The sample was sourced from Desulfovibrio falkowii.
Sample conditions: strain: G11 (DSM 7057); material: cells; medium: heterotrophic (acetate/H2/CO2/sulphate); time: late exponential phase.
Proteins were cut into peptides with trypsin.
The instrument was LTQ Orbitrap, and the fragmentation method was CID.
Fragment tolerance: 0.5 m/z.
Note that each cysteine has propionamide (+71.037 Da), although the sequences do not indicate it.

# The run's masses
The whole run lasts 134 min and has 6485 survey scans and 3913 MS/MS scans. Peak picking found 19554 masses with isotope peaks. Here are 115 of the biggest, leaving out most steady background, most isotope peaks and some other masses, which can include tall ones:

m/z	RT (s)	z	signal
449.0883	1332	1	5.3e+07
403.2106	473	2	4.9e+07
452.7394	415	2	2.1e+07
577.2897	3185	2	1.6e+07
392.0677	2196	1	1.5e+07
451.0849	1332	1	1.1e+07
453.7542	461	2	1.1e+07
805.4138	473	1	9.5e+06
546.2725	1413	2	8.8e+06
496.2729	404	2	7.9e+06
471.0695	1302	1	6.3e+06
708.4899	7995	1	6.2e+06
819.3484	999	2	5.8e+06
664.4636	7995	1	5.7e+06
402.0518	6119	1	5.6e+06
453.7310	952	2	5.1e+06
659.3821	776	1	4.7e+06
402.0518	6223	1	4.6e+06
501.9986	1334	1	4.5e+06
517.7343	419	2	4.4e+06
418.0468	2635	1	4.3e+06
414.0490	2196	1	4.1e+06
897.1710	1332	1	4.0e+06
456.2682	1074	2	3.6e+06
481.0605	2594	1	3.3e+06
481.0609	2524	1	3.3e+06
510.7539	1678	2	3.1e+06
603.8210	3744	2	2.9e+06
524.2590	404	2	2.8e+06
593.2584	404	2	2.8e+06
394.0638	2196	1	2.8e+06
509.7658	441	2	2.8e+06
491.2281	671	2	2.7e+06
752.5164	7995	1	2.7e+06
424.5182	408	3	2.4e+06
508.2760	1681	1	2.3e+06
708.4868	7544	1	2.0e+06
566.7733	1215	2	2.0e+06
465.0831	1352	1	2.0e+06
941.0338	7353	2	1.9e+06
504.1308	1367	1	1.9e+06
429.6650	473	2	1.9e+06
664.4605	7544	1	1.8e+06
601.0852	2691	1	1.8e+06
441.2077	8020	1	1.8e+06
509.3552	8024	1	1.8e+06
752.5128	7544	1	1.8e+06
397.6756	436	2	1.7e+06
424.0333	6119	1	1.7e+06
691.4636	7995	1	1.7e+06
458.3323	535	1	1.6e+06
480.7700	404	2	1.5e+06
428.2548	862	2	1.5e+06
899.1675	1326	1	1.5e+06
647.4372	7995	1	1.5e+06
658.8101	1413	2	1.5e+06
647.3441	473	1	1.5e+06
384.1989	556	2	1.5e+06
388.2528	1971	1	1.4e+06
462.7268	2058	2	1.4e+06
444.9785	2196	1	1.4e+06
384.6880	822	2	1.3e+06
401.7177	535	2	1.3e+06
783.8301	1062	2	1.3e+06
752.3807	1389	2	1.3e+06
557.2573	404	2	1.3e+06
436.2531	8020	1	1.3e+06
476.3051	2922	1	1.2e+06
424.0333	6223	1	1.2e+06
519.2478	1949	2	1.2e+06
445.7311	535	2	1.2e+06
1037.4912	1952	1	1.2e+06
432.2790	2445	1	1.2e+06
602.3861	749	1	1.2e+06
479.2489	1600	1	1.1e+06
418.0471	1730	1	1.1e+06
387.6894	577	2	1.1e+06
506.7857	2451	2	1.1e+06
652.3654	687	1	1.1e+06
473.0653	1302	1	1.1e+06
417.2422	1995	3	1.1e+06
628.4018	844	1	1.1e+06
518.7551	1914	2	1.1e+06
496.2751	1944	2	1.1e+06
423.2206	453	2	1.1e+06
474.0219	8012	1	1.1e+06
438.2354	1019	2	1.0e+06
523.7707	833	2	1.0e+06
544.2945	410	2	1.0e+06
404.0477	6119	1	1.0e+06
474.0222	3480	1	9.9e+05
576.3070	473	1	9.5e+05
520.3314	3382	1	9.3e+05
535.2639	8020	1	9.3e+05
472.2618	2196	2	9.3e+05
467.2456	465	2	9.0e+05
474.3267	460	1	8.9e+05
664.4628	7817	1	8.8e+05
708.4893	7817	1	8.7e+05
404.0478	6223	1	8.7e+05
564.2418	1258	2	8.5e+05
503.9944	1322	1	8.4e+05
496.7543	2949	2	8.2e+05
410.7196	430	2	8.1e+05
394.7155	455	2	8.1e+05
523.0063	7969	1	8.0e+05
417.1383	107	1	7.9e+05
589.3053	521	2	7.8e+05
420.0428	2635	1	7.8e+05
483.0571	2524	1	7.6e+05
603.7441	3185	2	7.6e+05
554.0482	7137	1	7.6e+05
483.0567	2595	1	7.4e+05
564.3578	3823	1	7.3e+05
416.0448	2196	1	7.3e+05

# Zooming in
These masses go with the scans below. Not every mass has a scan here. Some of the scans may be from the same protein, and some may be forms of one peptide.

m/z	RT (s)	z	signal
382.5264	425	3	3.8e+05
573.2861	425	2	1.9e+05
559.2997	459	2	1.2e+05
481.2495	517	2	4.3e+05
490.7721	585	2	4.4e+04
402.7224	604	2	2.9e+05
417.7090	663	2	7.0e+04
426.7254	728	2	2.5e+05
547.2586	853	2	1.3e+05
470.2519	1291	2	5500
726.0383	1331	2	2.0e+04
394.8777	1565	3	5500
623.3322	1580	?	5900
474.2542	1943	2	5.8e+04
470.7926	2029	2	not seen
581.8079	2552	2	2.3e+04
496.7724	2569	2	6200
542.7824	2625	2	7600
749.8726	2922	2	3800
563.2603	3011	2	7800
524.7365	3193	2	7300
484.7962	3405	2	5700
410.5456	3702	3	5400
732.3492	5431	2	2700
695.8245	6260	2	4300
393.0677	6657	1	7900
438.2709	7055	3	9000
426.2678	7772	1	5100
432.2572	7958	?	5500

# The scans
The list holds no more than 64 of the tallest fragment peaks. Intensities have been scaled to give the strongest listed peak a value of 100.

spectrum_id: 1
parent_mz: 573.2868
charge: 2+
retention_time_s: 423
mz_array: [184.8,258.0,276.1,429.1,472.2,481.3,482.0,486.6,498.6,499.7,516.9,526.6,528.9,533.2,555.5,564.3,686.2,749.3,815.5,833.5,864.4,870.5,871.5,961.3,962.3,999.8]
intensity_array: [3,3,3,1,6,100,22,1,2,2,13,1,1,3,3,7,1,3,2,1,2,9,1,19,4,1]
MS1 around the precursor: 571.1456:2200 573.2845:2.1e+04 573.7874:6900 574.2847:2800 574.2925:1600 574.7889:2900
Call: IAPDTDKEEK
Match confidence: 0.99
From: Acetate kinase (ackA, A0ABQ0EBJ5)
Peaks accounted for: 276.1 y2, 533.2 y4, 749.3 y6, 961.3 y8, 481.3 y8^2, 516.9 y9^2, 184.8 b2, 870.5 b8, 258.0 y2-H2O, 472.2 y8-H2O^2, 564.3 p-H2O^2, 871.5 b8 isotope, 962.3 y8 isotope

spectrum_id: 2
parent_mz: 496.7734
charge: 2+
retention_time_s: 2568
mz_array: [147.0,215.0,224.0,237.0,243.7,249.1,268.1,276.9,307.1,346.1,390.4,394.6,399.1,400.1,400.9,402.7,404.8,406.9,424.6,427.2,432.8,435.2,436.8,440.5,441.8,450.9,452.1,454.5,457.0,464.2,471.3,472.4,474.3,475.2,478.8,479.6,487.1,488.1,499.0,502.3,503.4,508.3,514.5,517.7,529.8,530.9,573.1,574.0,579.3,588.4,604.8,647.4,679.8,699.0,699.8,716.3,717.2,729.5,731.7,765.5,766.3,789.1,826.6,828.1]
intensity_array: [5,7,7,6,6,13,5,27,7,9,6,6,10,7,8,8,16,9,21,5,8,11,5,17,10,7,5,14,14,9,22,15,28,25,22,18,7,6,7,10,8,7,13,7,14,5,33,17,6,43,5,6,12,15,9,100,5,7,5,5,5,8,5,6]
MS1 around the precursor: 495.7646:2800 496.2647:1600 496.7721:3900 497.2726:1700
Call: LYQLEAAGK
Match confidence: 0.99
From: Adenosylhomocysteinase (ahcY, A0ABQ0EBP6)
Peaks accounted for: 147.0 y1, 346.1 y4, 588.4 y6, 716.3 y7, 440.5 y8^2, 276.9 b2, 647.4 b5, 249.1 a2, 717.2 y7 isotope

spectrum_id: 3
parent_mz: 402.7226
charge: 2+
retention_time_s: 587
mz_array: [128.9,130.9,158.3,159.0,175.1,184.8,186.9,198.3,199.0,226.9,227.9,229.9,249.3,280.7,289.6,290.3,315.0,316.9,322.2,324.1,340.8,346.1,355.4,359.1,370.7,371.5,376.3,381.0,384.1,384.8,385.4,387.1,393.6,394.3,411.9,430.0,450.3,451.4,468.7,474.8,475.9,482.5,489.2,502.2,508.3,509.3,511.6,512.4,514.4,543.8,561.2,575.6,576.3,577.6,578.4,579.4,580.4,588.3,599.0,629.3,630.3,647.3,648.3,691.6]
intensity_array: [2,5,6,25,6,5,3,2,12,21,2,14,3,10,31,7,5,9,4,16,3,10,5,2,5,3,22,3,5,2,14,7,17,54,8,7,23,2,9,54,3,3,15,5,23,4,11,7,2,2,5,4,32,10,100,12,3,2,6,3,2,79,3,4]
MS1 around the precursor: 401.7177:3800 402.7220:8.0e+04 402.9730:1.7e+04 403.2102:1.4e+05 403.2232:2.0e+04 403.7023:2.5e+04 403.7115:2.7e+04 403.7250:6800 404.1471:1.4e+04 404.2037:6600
Call: LLQM(ox)GAR
Match confidence: 0.70
From: hydroxymethylpyrimidine kinase (thiD, A0ABQ0E9E6), if the peptide is right
Peaks accounted for: 175.1 y1, 450.3 y4, 578.4 y5, 289.6 y5^2, 346.1 y6^2, 355.4 b3, 502.2 b4, 393.6 p-H2O^2, 451.4 y4 isotope, 579.4 y5 isotope

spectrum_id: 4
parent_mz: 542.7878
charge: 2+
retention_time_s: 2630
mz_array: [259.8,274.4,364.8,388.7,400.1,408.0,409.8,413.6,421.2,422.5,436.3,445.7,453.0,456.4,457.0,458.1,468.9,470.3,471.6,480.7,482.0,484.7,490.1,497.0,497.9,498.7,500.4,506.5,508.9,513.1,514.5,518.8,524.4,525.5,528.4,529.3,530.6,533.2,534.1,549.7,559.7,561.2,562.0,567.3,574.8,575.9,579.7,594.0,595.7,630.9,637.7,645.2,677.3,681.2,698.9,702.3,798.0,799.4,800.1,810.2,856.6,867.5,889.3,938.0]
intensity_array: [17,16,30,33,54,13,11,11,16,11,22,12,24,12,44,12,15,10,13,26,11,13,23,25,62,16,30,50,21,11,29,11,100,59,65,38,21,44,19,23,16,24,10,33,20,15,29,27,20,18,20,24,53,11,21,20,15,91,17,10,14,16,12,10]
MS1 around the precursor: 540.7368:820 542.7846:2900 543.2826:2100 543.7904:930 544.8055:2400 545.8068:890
Call: GDLPAINADAK
Match confidence: 0.90
From: Superoxide dismutase [Cu-Zn] (Defa_21440, A0ABQ0EAN0)
Peaks accounted for: 259.8 y5^2, 702.3 y7, 799.4 y8, 400.1 y8^2, 457.0 y9^2, 567.3 b6, 867.5 b9, 436.3 b5-H2O

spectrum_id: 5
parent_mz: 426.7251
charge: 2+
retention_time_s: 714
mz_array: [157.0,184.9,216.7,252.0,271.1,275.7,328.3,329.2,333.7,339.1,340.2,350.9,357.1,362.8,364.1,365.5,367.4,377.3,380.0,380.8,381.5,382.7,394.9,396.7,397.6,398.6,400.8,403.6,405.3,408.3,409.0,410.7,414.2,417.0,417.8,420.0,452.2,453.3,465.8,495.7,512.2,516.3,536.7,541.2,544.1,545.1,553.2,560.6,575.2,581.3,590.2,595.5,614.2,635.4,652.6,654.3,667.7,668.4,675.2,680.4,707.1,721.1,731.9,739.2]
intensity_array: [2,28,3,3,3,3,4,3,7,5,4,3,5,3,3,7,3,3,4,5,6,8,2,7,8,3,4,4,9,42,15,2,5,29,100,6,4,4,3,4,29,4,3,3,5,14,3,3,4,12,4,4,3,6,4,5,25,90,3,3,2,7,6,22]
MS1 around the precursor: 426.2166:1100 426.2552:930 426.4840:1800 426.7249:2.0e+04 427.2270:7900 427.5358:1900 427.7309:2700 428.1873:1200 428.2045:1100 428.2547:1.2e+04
Call: IASEYAAK
Match confidence: 0.65
From: Cytochrome c7-like domain-containing protein (Defa_16900, A0ABQ0E956), if the peptide is right
Peaks accounted for: 452.2 y4, 581.3 y5, 668.4 y6, 739.2 y7, 635.4 b6, 417.8 p-H2O^2

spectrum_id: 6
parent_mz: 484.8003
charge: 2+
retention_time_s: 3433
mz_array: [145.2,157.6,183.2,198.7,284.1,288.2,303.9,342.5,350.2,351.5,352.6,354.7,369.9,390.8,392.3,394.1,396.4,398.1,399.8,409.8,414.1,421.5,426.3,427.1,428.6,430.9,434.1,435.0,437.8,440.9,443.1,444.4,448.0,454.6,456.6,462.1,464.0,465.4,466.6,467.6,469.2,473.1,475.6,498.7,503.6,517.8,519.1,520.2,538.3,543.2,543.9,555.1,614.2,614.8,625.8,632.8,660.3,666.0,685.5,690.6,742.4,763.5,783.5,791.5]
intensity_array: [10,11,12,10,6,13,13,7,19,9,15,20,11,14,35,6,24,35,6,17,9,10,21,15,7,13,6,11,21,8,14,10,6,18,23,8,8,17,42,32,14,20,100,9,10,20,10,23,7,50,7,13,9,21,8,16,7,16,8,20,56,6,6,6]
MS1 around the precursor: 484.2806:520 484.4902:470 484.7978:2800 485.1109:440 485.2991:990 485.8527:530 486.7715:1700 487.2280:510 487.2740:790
Call: LLGAAGPTLR
Match confidence: 0.90
From: Nickel-dependent hydrogenase large subunit (Defa_06480, A0ABQ0E623)
Peaks accounted for: 288.2 y2, 543.2 y5, 614.2 y6, 685.5 y7, 742.4 y8, 284.1 b3, 426.3 b5, 475.6 p-H2O^2

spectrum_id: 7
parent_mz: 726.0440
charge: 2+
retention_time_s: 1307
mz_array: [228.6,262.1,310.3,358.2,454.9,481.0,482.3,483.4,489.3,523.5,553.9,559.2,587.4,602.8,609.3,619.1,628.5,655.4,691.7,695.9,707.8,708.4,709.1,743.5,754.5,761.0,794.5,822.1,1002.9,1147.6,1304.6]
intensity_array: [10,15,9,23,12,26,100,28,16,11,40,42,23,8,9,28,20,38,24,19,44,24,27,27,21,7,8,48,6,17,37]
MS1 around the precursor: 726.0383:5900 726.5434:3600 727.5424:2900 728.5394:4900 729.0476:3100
Call: unassigned

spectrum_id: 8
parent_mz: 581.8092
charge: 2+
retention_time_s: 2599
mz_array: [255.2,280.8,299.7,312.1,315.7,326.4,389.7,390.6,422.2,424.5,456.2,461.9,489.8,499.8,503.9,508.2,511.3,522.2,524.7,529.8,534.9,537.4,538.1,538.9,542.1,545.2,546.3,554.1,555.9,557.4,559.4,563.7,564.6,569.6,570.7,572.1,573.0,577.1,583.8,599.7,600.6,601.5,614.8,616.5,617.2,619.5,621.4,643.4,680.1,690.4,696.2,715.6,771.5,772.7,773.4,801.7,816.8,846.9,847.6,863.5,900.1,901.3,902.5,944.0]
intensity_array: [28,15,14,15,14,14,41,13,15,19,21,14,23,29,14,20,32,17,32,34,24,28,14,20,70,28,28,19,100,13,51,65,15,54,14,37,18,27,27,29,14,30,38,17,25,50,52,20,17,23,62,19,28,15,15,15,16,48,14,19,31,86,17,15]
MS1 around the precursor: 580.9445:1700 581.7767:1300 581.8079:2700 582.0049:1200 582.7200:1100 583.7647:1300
Call: DTVILTAGCAK
Match confidence: 0.85
From: Hydroxylamine reductase (hcp, A0ABQ0E562)
Peaks accounted for: 621.4 y6, 847.6 y8, 424.5 y8^2, 524.7 y10^2, 643.4 b6, 771.5 b8, 772.7 b8 isotope

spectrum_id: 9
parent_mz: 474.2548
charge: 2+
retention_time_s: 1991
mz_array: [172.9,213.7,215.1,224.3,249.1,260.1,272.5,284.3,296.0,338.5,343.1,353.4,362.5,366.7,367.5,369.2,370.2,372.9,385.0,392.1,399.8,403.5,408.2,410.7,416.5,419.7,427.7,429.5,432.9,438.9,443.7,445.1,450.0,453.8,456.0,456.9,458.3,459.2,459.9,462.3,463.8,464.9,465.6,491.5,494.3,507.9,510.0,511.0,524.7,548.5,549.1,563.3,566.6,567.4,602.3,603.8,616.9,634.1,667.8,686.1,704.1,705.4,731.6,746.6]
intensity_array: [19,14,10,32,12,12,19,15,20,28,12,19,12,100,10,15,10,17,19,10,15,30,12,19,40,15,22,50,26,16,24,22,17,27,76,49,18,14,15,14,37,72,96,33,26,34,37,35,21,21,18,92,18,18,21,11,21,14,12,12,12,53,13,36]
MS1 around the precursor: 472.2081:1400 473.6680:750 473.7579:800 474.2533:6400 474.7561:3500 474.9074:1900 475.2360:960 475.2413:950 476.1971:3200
Call: ELAASLTDK
Match confidence: 0.90
From: Hydroxylamine reductase (hcp, A0ABQ0E562)
Peaks accounted for: 563.3 y5, 634.1 y6, 705.4 y7, 353.4 y7^2, 215.1 a2, 465.6 p-H2O^2

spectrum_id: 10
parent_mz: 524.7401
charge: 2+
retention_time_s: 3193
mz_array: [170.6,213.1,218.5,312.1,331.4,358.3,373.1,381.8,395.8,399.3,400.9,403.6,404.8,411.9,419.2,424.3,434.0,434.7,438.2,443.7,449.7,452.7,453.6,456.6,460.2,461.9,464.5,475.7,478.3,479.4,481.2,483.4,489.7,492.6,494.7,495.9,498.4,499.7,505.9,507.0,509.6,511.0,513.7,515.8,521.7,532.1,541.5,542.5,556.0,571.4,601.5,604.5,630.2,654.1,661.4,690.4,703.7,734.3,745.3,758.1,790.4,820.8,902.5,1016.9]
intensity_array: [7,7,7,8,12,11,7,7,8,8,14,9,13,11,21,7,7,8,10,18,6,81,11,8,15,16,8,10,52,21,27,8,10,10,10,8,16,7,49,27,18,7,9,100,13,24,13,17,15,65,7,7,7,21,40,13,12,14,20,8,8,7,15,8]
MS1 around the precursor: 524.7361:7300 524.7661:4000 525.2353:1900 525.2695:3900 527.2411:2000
Call: GSGWEIDER
Match confidence: 0.95
From: Nickel-dependent hydrogenase large subunit (Defa_06480, A0ABQ0E623)
Peaks accounted for: 419.2 y3, 532.1 y4, 661.4 y5, 331.4 y5^2, 424.3 y6^2, 452.7 y7^2, 630.2 b6, 745.3 b7, 515.8 p-H2O^2

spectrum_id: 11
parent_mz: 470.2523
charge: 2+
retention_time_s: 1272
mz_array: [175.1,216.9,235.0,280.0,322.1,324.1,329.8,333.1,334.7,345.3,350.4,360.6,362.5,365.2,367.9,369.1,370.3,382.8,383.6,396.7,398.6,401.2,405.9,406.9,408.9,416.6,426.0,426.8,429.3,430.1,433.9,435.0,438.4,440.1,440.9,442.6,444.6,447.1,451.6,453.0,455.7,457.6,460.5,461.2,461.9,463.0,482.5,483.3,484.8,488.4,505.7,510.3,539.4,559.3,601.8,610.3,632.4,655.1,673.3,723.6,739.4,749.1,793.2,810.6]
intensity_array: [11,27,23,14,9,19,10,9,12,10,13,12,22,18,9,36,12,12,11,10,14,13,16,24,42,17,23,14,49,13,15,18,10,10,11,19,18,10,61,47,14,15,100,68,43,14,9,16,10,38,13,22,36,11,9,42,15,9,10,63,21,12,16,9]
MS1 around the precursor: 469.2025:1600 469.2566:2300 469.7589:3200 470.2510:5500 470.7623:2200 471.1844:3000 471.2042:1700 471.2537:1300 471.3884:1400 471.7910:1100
Call: SEIAGIGHR
Match confidence: 0.99
From: Acetate kinase (ackA, A0ABQ0EBJ5)
Peaks accounted for: 175.1 y1, 369.1 y3, 482.5 y4, 539.4 y5, 610.3 y6, 723.6 y7, 216.9 b2, 401.2 b4, 461.2 p-H2O^2, 370.3 y3 isotope

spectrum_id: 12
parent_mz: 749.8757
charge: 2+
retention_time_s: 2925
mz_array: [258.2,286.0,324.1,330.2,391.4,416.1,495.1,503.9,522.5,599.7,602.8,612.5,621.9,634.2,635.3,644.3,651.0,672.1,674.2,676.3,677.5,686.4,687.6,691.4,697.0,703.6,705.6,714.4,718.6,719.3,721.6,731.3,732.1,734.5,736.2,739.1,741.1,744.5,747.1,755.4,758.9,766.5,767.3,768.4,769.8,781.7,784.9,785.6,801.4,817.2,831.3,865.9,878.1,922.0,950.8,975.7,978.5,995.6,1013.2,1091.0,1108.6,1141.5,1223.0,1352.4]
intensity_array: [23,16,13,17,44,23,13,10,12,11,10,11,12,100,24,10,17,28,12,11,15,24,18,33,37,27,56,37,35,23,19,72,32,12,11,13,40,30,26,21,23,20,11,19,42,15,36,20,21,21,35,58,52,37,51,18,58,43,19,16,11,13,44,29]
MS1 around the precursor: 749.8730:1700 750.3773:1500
Call: GVEAENNPAILDEK
Match confidence: 0.99
From: Adenosylhomocysteinase (ahcY, A0ABQ0EBP6)
Peaks accounted for: 391.4 y3, 785.6 y7, 672.1 y12^2, 721.6 y13^2, 286.0 b3, 714.4 b7, 995.6 b10, 1108.6 b11, 258.2 a3 or y2-H2O, 741.1 p-H2O^2

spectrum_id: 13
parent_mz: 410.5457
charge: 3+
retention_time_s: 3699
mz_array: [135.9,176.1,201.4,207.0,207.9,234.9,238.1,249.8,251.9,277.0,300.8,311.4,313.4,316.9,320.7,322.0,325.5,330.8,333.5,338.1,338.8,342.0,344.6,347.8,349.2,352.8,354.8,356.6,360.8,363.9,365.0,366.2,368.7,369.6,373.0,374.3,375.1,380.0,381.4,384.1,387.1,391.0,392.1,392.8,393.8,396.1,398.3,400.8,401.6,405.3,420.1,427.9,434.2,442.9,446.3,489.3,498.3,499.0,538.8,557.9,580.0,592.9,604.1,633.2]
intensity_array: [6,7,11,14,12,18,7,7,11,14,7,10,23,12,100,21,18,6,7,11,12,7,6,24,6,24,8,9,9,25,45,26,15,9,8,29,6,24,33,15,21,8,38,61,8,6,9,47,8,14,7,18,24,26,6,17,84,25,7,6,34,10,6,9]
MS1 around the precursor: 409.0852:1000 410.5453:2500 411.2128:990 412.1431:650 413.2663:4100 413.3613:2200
Call: AYEVHDLGIGR
Match confidence: 0.95
From: Alkyl hydroperoxide reductase C (ahpC, A0ABQ0EA03)
Peaks accounted for: 498.3 y9^2, 580.0 y10^2, 300.8 b5^2, 434.2 y8^2 or b8-H2O^2

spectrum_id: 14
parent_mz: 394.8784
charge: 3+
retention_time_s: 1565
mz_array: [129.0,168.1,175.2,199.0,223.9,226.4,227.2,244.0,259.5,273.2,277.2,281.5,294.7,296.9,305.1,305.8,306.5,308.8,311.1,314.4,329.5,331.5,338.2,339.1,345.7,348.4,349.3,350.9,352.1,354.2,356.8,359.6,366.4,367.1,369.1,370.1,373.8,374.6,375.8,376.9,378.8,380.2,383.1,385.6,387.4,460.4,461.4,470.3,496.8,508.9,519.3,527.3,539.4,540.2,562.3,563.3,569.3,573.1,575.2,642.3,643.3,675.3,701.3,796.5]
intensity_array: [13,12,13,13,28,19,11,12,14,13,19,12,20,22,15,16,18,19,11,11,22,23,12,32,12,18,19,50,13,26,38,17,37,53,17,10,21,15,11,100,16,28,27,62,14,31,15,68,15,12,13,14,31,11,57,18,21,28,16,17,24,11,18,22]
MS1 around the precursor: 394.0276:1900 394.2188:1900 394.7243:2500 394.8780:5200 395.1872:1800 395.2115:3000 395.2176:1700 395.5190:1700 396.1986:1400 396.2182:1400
Against scan 11, the neutral mass is about 243.12 Da heavier. Shared peaks include that scan's y1 and y5. Shifted by that mass: that scan's b2 to 460.4 (b4 here).
Call: DKSEIAGIGHR
Match confidence: 0.98
From: Acetate kinase (ackA, A0ABQ0EBJ5)
Peaks accounted for: 175.2 y1, 539.4 y5, 305.8 y6^2, 470.3 y9^2, 356.8 y10^3, 460.4 b4

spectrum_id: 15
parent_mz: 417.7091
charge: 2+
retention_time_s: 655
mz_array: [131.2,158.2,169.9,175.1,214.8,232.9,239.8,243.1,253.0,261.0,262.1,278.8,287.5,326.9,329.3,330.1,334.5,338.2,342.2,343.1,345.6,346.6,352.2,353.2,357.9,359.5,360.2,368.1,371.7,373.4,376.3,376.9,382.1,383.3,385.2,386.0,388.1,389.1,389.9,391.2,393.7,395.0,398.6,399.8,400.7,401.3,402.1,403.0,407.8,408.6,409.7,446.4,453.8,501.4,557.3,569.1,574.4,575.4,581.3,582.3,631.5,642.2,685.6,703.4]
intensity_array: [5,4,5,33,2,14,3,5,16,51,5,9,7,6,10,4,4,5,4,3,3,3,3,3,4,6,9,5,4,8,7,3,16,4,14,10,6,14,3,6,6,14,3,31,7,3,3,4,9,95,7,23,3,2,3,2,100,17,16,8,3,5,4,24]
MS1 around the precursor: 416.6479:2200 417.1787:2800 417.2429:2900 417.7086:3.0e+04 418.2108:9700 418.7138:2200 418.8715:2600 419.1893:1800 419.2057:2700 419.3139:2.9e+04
Call: MEQGTIR
Match confidence: 0.95
From: Pyridoxal 5'-phosphate synthase subunit PdxS (pdxS, A0ABQ0E4Z6)
Peaks accounted for: 175.1 y1, 446.4 y4, 574.4 y5, 703.4 y6, 261.0 b2, 389.1 b3, 557.3 y5-NH3, 278.8 y5-H2O^2, 243.1 b2-H2O, 232.9 a2, 408.6 p-H2O^2, 389.9 b3 isotope, 575.4 y5 isotope

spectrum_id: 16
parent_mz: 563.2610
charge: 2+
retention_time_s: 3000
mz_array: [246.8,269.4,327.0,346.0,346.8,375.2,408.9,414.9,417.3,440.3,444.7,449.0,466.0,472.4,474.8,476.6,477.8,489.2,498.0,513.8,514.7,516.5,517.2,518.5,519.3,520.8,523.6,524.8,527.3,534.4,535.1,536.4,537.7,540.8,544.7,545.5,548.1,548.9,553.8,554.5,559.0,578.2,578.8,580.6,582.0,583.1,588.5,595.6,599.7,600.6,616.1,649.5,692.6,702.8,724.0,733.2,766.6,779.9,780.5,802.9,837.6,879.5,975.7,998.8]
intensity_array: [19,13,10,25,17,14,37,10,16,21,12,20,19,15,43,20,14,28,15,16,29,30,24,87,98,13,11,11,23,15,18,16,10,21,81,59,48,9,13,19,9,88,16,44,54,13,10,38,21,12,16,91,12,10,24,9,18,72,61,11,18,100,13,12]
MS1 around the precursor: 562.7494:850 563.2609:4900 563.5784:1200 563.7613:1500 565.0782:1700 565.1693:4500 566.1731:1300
Call: FVVMAGCDGR
Match confidence: 0.99
From: Hydroxylamine reductase (hcp, A0ABQ0E562)
Peaks accounted for: 578.2 y5, 649.5 y6, 780.5 y7, 879.5 y8, 440.3 y8^2, 346.0 b3, 548.1 b5, 554.5 p-H2O^2, 548.9 b5 isotope

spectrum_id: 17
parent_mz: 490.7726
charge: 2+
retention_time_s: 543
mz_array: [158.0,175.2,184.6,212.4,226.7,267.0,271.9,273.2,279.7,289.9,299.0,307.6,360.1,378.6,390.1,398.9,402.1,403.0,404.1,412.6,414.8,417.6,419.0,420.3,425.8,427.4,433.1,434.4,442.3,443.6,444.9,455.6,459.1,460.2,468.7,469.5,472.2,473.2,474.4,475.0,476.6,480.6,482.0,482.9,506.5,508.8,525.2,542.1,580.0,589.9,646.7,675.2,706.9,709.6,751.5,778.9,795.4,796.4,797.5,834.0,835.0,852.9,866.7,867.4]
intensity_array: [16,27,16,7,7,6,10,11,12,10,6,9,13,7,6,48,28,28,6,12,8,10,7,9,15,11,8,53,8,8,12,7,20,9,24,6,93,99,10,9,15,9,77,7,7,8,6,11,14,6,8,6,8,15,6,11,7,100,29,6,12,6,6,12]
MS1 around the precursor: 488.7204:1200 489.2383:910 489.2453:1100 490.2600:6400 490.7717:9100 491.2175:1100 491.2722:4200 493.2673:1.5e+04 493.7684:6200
Call: IASEYAAKK
Match confidence: 0.98
From: Cytochrome c7-like domain-containing protein (Defa_16900, A0ABQ0E956)
Peaks accounted for: 709.6 y6, 796.4 y7, 398.9 y7^2, 867.4 y8, 434.4 y8^2, 482.0 p-H2O^2, 797.5 y7 isotope

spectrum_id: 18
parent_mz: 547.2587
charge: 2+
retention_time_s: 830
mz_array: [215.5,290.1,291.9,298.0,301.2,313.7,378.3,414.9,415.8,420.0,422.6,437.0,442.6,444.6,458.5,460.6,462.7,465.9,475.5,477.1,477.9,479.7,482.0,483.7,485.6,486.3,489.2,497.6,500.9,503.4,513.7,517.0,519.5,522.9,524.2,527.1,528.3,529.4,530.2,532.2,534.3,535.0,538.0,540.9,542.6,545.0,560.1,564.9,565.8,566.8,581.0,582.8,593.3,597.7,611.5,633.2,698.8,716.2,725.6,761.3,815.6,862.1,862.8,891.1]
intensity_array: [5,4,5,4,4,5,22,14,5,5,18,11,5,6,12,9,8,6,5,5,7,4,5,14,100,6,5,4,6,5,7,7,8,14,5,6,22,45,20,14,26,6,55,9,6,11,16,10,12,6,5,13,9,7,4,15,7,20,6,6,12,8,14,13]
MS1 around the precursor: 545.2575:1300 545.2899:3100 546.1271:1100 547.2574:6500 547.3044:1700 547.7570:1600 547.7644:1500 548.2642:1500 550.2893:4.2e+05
Call: GCTQVGVCGK
Match confidence: 0.99
From: Hydroxylamine reductase (hcp, A0ABQ0E562)
Peaks accounted for: 378.3 y3, 477.1 y4, 534.3 y5, 633.2 y6, 761.3 y7, 560.1 b5, 716.2 b7, 538.0 p-H2O^2

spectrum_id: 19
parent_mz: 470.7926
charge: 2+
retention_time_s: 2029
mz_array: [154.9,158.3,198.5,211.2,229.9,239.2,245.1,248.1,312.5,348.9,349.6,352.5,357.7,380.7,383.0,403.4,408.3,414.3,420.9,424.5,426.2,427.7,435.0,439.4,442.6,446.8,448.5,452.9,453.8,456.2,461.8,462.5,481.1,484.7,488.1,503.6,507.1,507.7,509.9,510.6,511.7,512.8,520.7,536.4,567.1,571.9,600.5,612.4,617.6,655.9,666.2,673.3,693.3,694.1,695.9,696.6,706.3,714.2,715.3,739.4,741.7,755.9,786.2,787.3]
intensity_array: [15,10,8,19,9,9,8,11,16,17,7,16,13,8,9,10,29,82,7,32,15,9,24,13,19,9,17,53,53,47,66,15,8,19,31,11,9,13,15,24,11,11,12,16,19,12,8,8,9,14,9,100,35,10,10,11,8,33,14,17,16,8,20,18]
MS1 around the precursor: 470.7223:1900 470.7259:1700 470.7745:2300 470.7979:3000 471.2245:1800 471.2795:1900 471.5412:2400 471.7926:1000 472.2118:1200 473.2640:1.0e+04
Call: unidentified

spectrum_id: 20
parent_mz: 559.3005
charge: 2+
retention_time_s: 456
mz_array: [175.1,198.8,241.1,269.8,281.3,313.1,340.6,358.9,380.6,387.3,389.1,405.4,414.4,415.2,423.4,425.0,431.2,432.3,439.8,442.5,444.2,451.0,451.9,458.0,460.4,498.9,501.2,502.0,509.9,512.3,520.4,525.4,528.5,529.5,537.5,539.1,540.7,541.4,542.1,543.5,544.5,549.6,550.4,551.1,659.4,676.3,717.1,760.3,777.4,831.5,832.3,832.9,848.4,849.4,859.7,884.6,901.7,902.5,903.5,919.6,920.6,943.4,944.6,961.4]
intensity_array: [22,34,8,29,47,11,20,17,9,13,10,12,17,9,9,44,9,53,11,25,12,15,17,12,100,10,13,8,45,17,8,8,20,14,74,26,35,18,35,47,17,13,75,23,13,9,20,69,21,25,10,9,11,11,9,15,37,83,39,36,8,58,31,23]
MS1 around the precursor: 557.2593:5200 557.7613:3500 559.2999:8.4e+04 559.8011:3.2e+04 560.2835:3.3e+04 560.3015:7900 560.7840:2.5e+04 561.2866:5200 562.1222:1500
Call: VVAATDETRR
Match confidence: 0.99
From: Small ribosomal subunit protein bS16 (rpsP, A0ABQ0E5C9)
Peaks accounted for: 175.1 y1, 432.3 y3, 676.3 y5, 777.4 y6, 389.1 y6^2, 848.4 y7, 425.0 y7^2, 919.6 y8, 460.4 y8^2, 509.9 y9^2, 943.4 b9, 313.1 a4 or y2-H2O, 550.4 p-H2O^2, 920.6 y8 isotope, 944.6 b9 isotope

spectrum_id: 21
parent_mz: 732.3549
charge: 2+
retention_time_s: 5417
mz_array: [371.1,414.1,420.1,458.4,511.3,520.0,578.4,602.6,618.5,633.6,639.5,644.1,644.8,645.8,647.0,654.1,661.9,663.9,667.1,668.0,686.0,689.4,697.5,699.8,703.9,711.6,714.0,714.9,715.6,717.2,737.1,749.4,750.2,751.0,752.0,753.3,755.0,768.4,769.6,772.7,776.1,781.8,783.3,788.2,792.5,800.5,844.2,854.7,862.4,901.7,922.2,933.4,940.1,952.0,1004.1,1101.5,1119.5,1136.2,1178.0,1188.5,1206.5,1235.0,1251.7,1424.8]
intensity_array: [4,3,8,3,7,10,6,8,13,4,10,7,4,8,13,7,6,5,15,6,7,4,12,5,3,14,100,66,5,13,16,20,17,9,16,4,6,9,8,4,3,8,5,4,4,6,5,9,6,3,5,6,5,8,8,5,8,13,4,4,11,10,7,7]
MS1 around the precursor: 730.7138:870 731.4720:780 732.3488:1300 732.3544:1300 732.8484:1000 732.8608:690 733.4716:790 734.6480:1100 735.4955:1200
Call: SGLSDAALWEASEK
Match confidence: 0.90
From: Hydroxylamine reductase (hcp, A0ABQ0E562)
Peaks accounted for: 749.4 y6, 862.4 y7, 933.4 y8, 1119.5 y10, 1206.5 y11, 844.2 y7-H2O

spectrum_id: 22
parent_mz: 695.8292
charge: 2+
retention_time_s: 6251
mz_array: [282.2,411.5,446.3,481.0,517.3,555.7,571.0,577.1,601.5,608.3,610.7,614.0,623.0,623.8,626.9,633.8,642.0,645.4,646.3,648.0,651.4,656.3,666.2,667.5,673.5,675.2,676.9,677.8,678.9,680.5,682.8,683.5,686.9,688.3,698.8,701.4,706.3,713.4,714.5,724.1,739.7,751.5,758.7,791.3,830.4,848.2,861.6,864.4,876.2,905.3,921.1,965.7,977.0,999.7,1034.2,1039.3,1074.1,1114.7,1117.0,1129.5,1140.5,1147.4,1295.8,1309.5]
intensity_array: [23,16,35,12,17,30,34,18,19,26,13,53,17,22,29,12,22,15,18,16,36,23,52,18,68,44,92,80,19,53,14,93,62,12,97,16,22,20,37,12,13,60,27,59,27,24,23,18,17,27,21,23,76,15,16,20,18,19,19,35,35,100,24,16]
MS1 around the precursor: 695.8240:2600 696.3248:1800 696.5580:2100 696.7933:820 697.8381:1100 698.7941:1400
Call: SYYTDFAEGLPK
Match confidence: 0.98
From: Hydroxylamine reductase (hcp, A0ABQ0E562)
Peaks accounted for: 614.0 y6, 876.2 y8, 1140.5 y10, 571.0 y10^2, 848.2 b7, 1034.2 b9, 1147.4 b10, 686.9 p-H2O^2

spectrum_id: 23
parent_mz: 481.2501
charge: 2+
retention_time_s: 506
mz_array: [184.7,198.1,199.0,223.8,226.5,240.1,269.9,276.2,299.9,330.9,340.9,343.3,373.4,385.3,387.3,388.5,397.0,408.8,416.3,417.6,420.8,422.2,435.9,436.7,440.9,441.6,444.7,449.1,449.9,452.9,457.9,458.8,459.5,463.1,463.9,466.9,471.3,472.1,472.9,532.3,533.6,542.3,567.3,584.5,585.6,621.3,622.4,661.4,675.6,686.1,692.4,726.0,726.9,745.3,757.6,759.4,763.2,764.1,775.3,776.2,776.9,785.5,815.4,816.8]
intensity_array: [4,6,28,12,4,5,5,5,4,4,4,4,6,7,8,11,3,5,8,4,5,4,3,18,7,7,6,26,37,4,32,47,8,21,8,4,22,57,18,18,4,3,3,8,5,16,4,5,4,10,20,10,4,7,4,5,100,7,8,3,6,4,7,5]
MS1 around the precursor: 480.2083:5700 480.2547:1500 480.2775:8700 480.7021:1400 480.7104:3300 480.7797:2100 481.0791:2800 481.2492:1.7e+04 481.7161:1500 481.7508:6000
Against scan 20, this peptide measures about 156.10 Da lighter. Shifted by that mass: scan 20's y3 to 276.2 (y2 here), y6 to 621.3 (y5 here), y7 to 692.4 (y6 here), y8 to 763.2 (y7 here).
Call: VVAATDETR
Match confidence: 0.90
From: Small ribosomal subunit protein bS16 (rpsP, A0ABQ0E5C9)
Peaks accounted for: 276.2 y2, 621.3 y5, 692.4 y6, 763.2 y7, 199.0 b2, 686.1 b7, 745.3 y7-H2O, 472.1 p-H2O^2, 622.4 y5 isotope, 764.1 y7 isotope

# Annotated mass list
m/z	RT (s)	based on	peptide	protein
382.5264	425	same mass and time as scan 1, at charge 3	IAPDTDKEEK	ackA
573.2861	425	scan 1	IAPDTDKEEK	ackA
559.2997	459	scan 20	VVAATDETRR	rpsP
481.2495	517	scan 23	VVAATDETR	rpsP
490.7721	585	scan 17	IASEYAAKK	Cytochrome c7-like domain-containing protein (A0ABQ0E956)
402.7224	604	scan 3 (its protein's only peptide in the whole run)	LLQM(ox)GAR (uncertain)	thiD, if the peptide is right (rests on one peptide)
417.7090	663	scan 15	MEQGTIR	pdxS
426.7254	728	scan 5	IASEYAAK (uncertain)	Cytochrome c7-like domain-containing protein (A0ABQ0E956), if the peptide is right
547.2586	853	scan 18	GCTQVGVCGK	hcp
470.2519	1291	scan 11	SEIAGIGHR	ackA
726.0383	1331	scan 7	not assigned	-
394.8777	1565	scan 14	DKSEIAGIGHR	ackA
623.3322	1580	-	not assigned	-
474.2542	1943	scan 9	ELAASLTDK	hcp
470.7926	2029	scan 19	not assigned	-
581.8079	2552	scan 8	DTVILTAGCAK	hcp
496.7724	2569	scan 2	LYQLEAAGK	ahcY
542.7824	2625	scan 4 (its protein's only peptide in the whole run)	GDLPAINADAK	Superoxide dismutase [Cu-Zn] (A0ABQ0EAN0) (rests on one peptide)
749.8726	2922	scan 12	GVEAENNPAILDEK	ahcY
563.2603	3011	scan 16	FVVMAGCDGR	hcp
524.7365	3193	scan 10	GSGWEIDER	Nickel-dependent hydrogenase large subunit (A0ABQ0E623)
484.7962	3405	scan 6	LLGAAGPTLR	Nickel-dependent hydrogenase large subunit (A0ABQ0E623)
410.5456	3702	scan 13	AYEVHDLGIGR	ahpC
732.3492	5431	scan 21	SGLSDAALWEASEK	hcp
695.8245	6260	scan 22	SYYTDFAEGLPK	hcp
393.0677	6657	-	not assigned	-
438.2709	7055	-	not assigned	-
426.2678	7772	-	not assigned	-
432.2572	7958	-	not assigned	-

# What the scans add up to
- Scans 1, 11 and 14: 3 peptides of Acetate kinase (ackA, A0ABQ0EBJ5). These scans cover residues 45-54 and 85-95 of its 403 residues.
- Scans 2 and 12: 2 peptides of Adenosylhomocysteinase (ahcY, A0ABQ0EBP6). These scans cover residues 148-161 and 206-214 of its 473 residues.
- Scans 6 and 10: 2 peptides of Nickel-dependent hydrogenase large subunit (Defa_06480, A0ABQ0E623). These scans cover residues 211-229 of its 360 residues.
- Scans 8, 9, 16, 18, 21 and 22: 6 peptides of Hydroxylamine reductase (hcp, A0ABQ0E562). These scans cover residues 18-27, 98-120, 394-403 and 408-430 of its 545 residues.
- Scans 20 and 23: 2 peptides of Small ribosomal subunit protein bS16 (rpsP, A0ABQ0E5C9). These scans cover residues 20-29 of its 79 residues.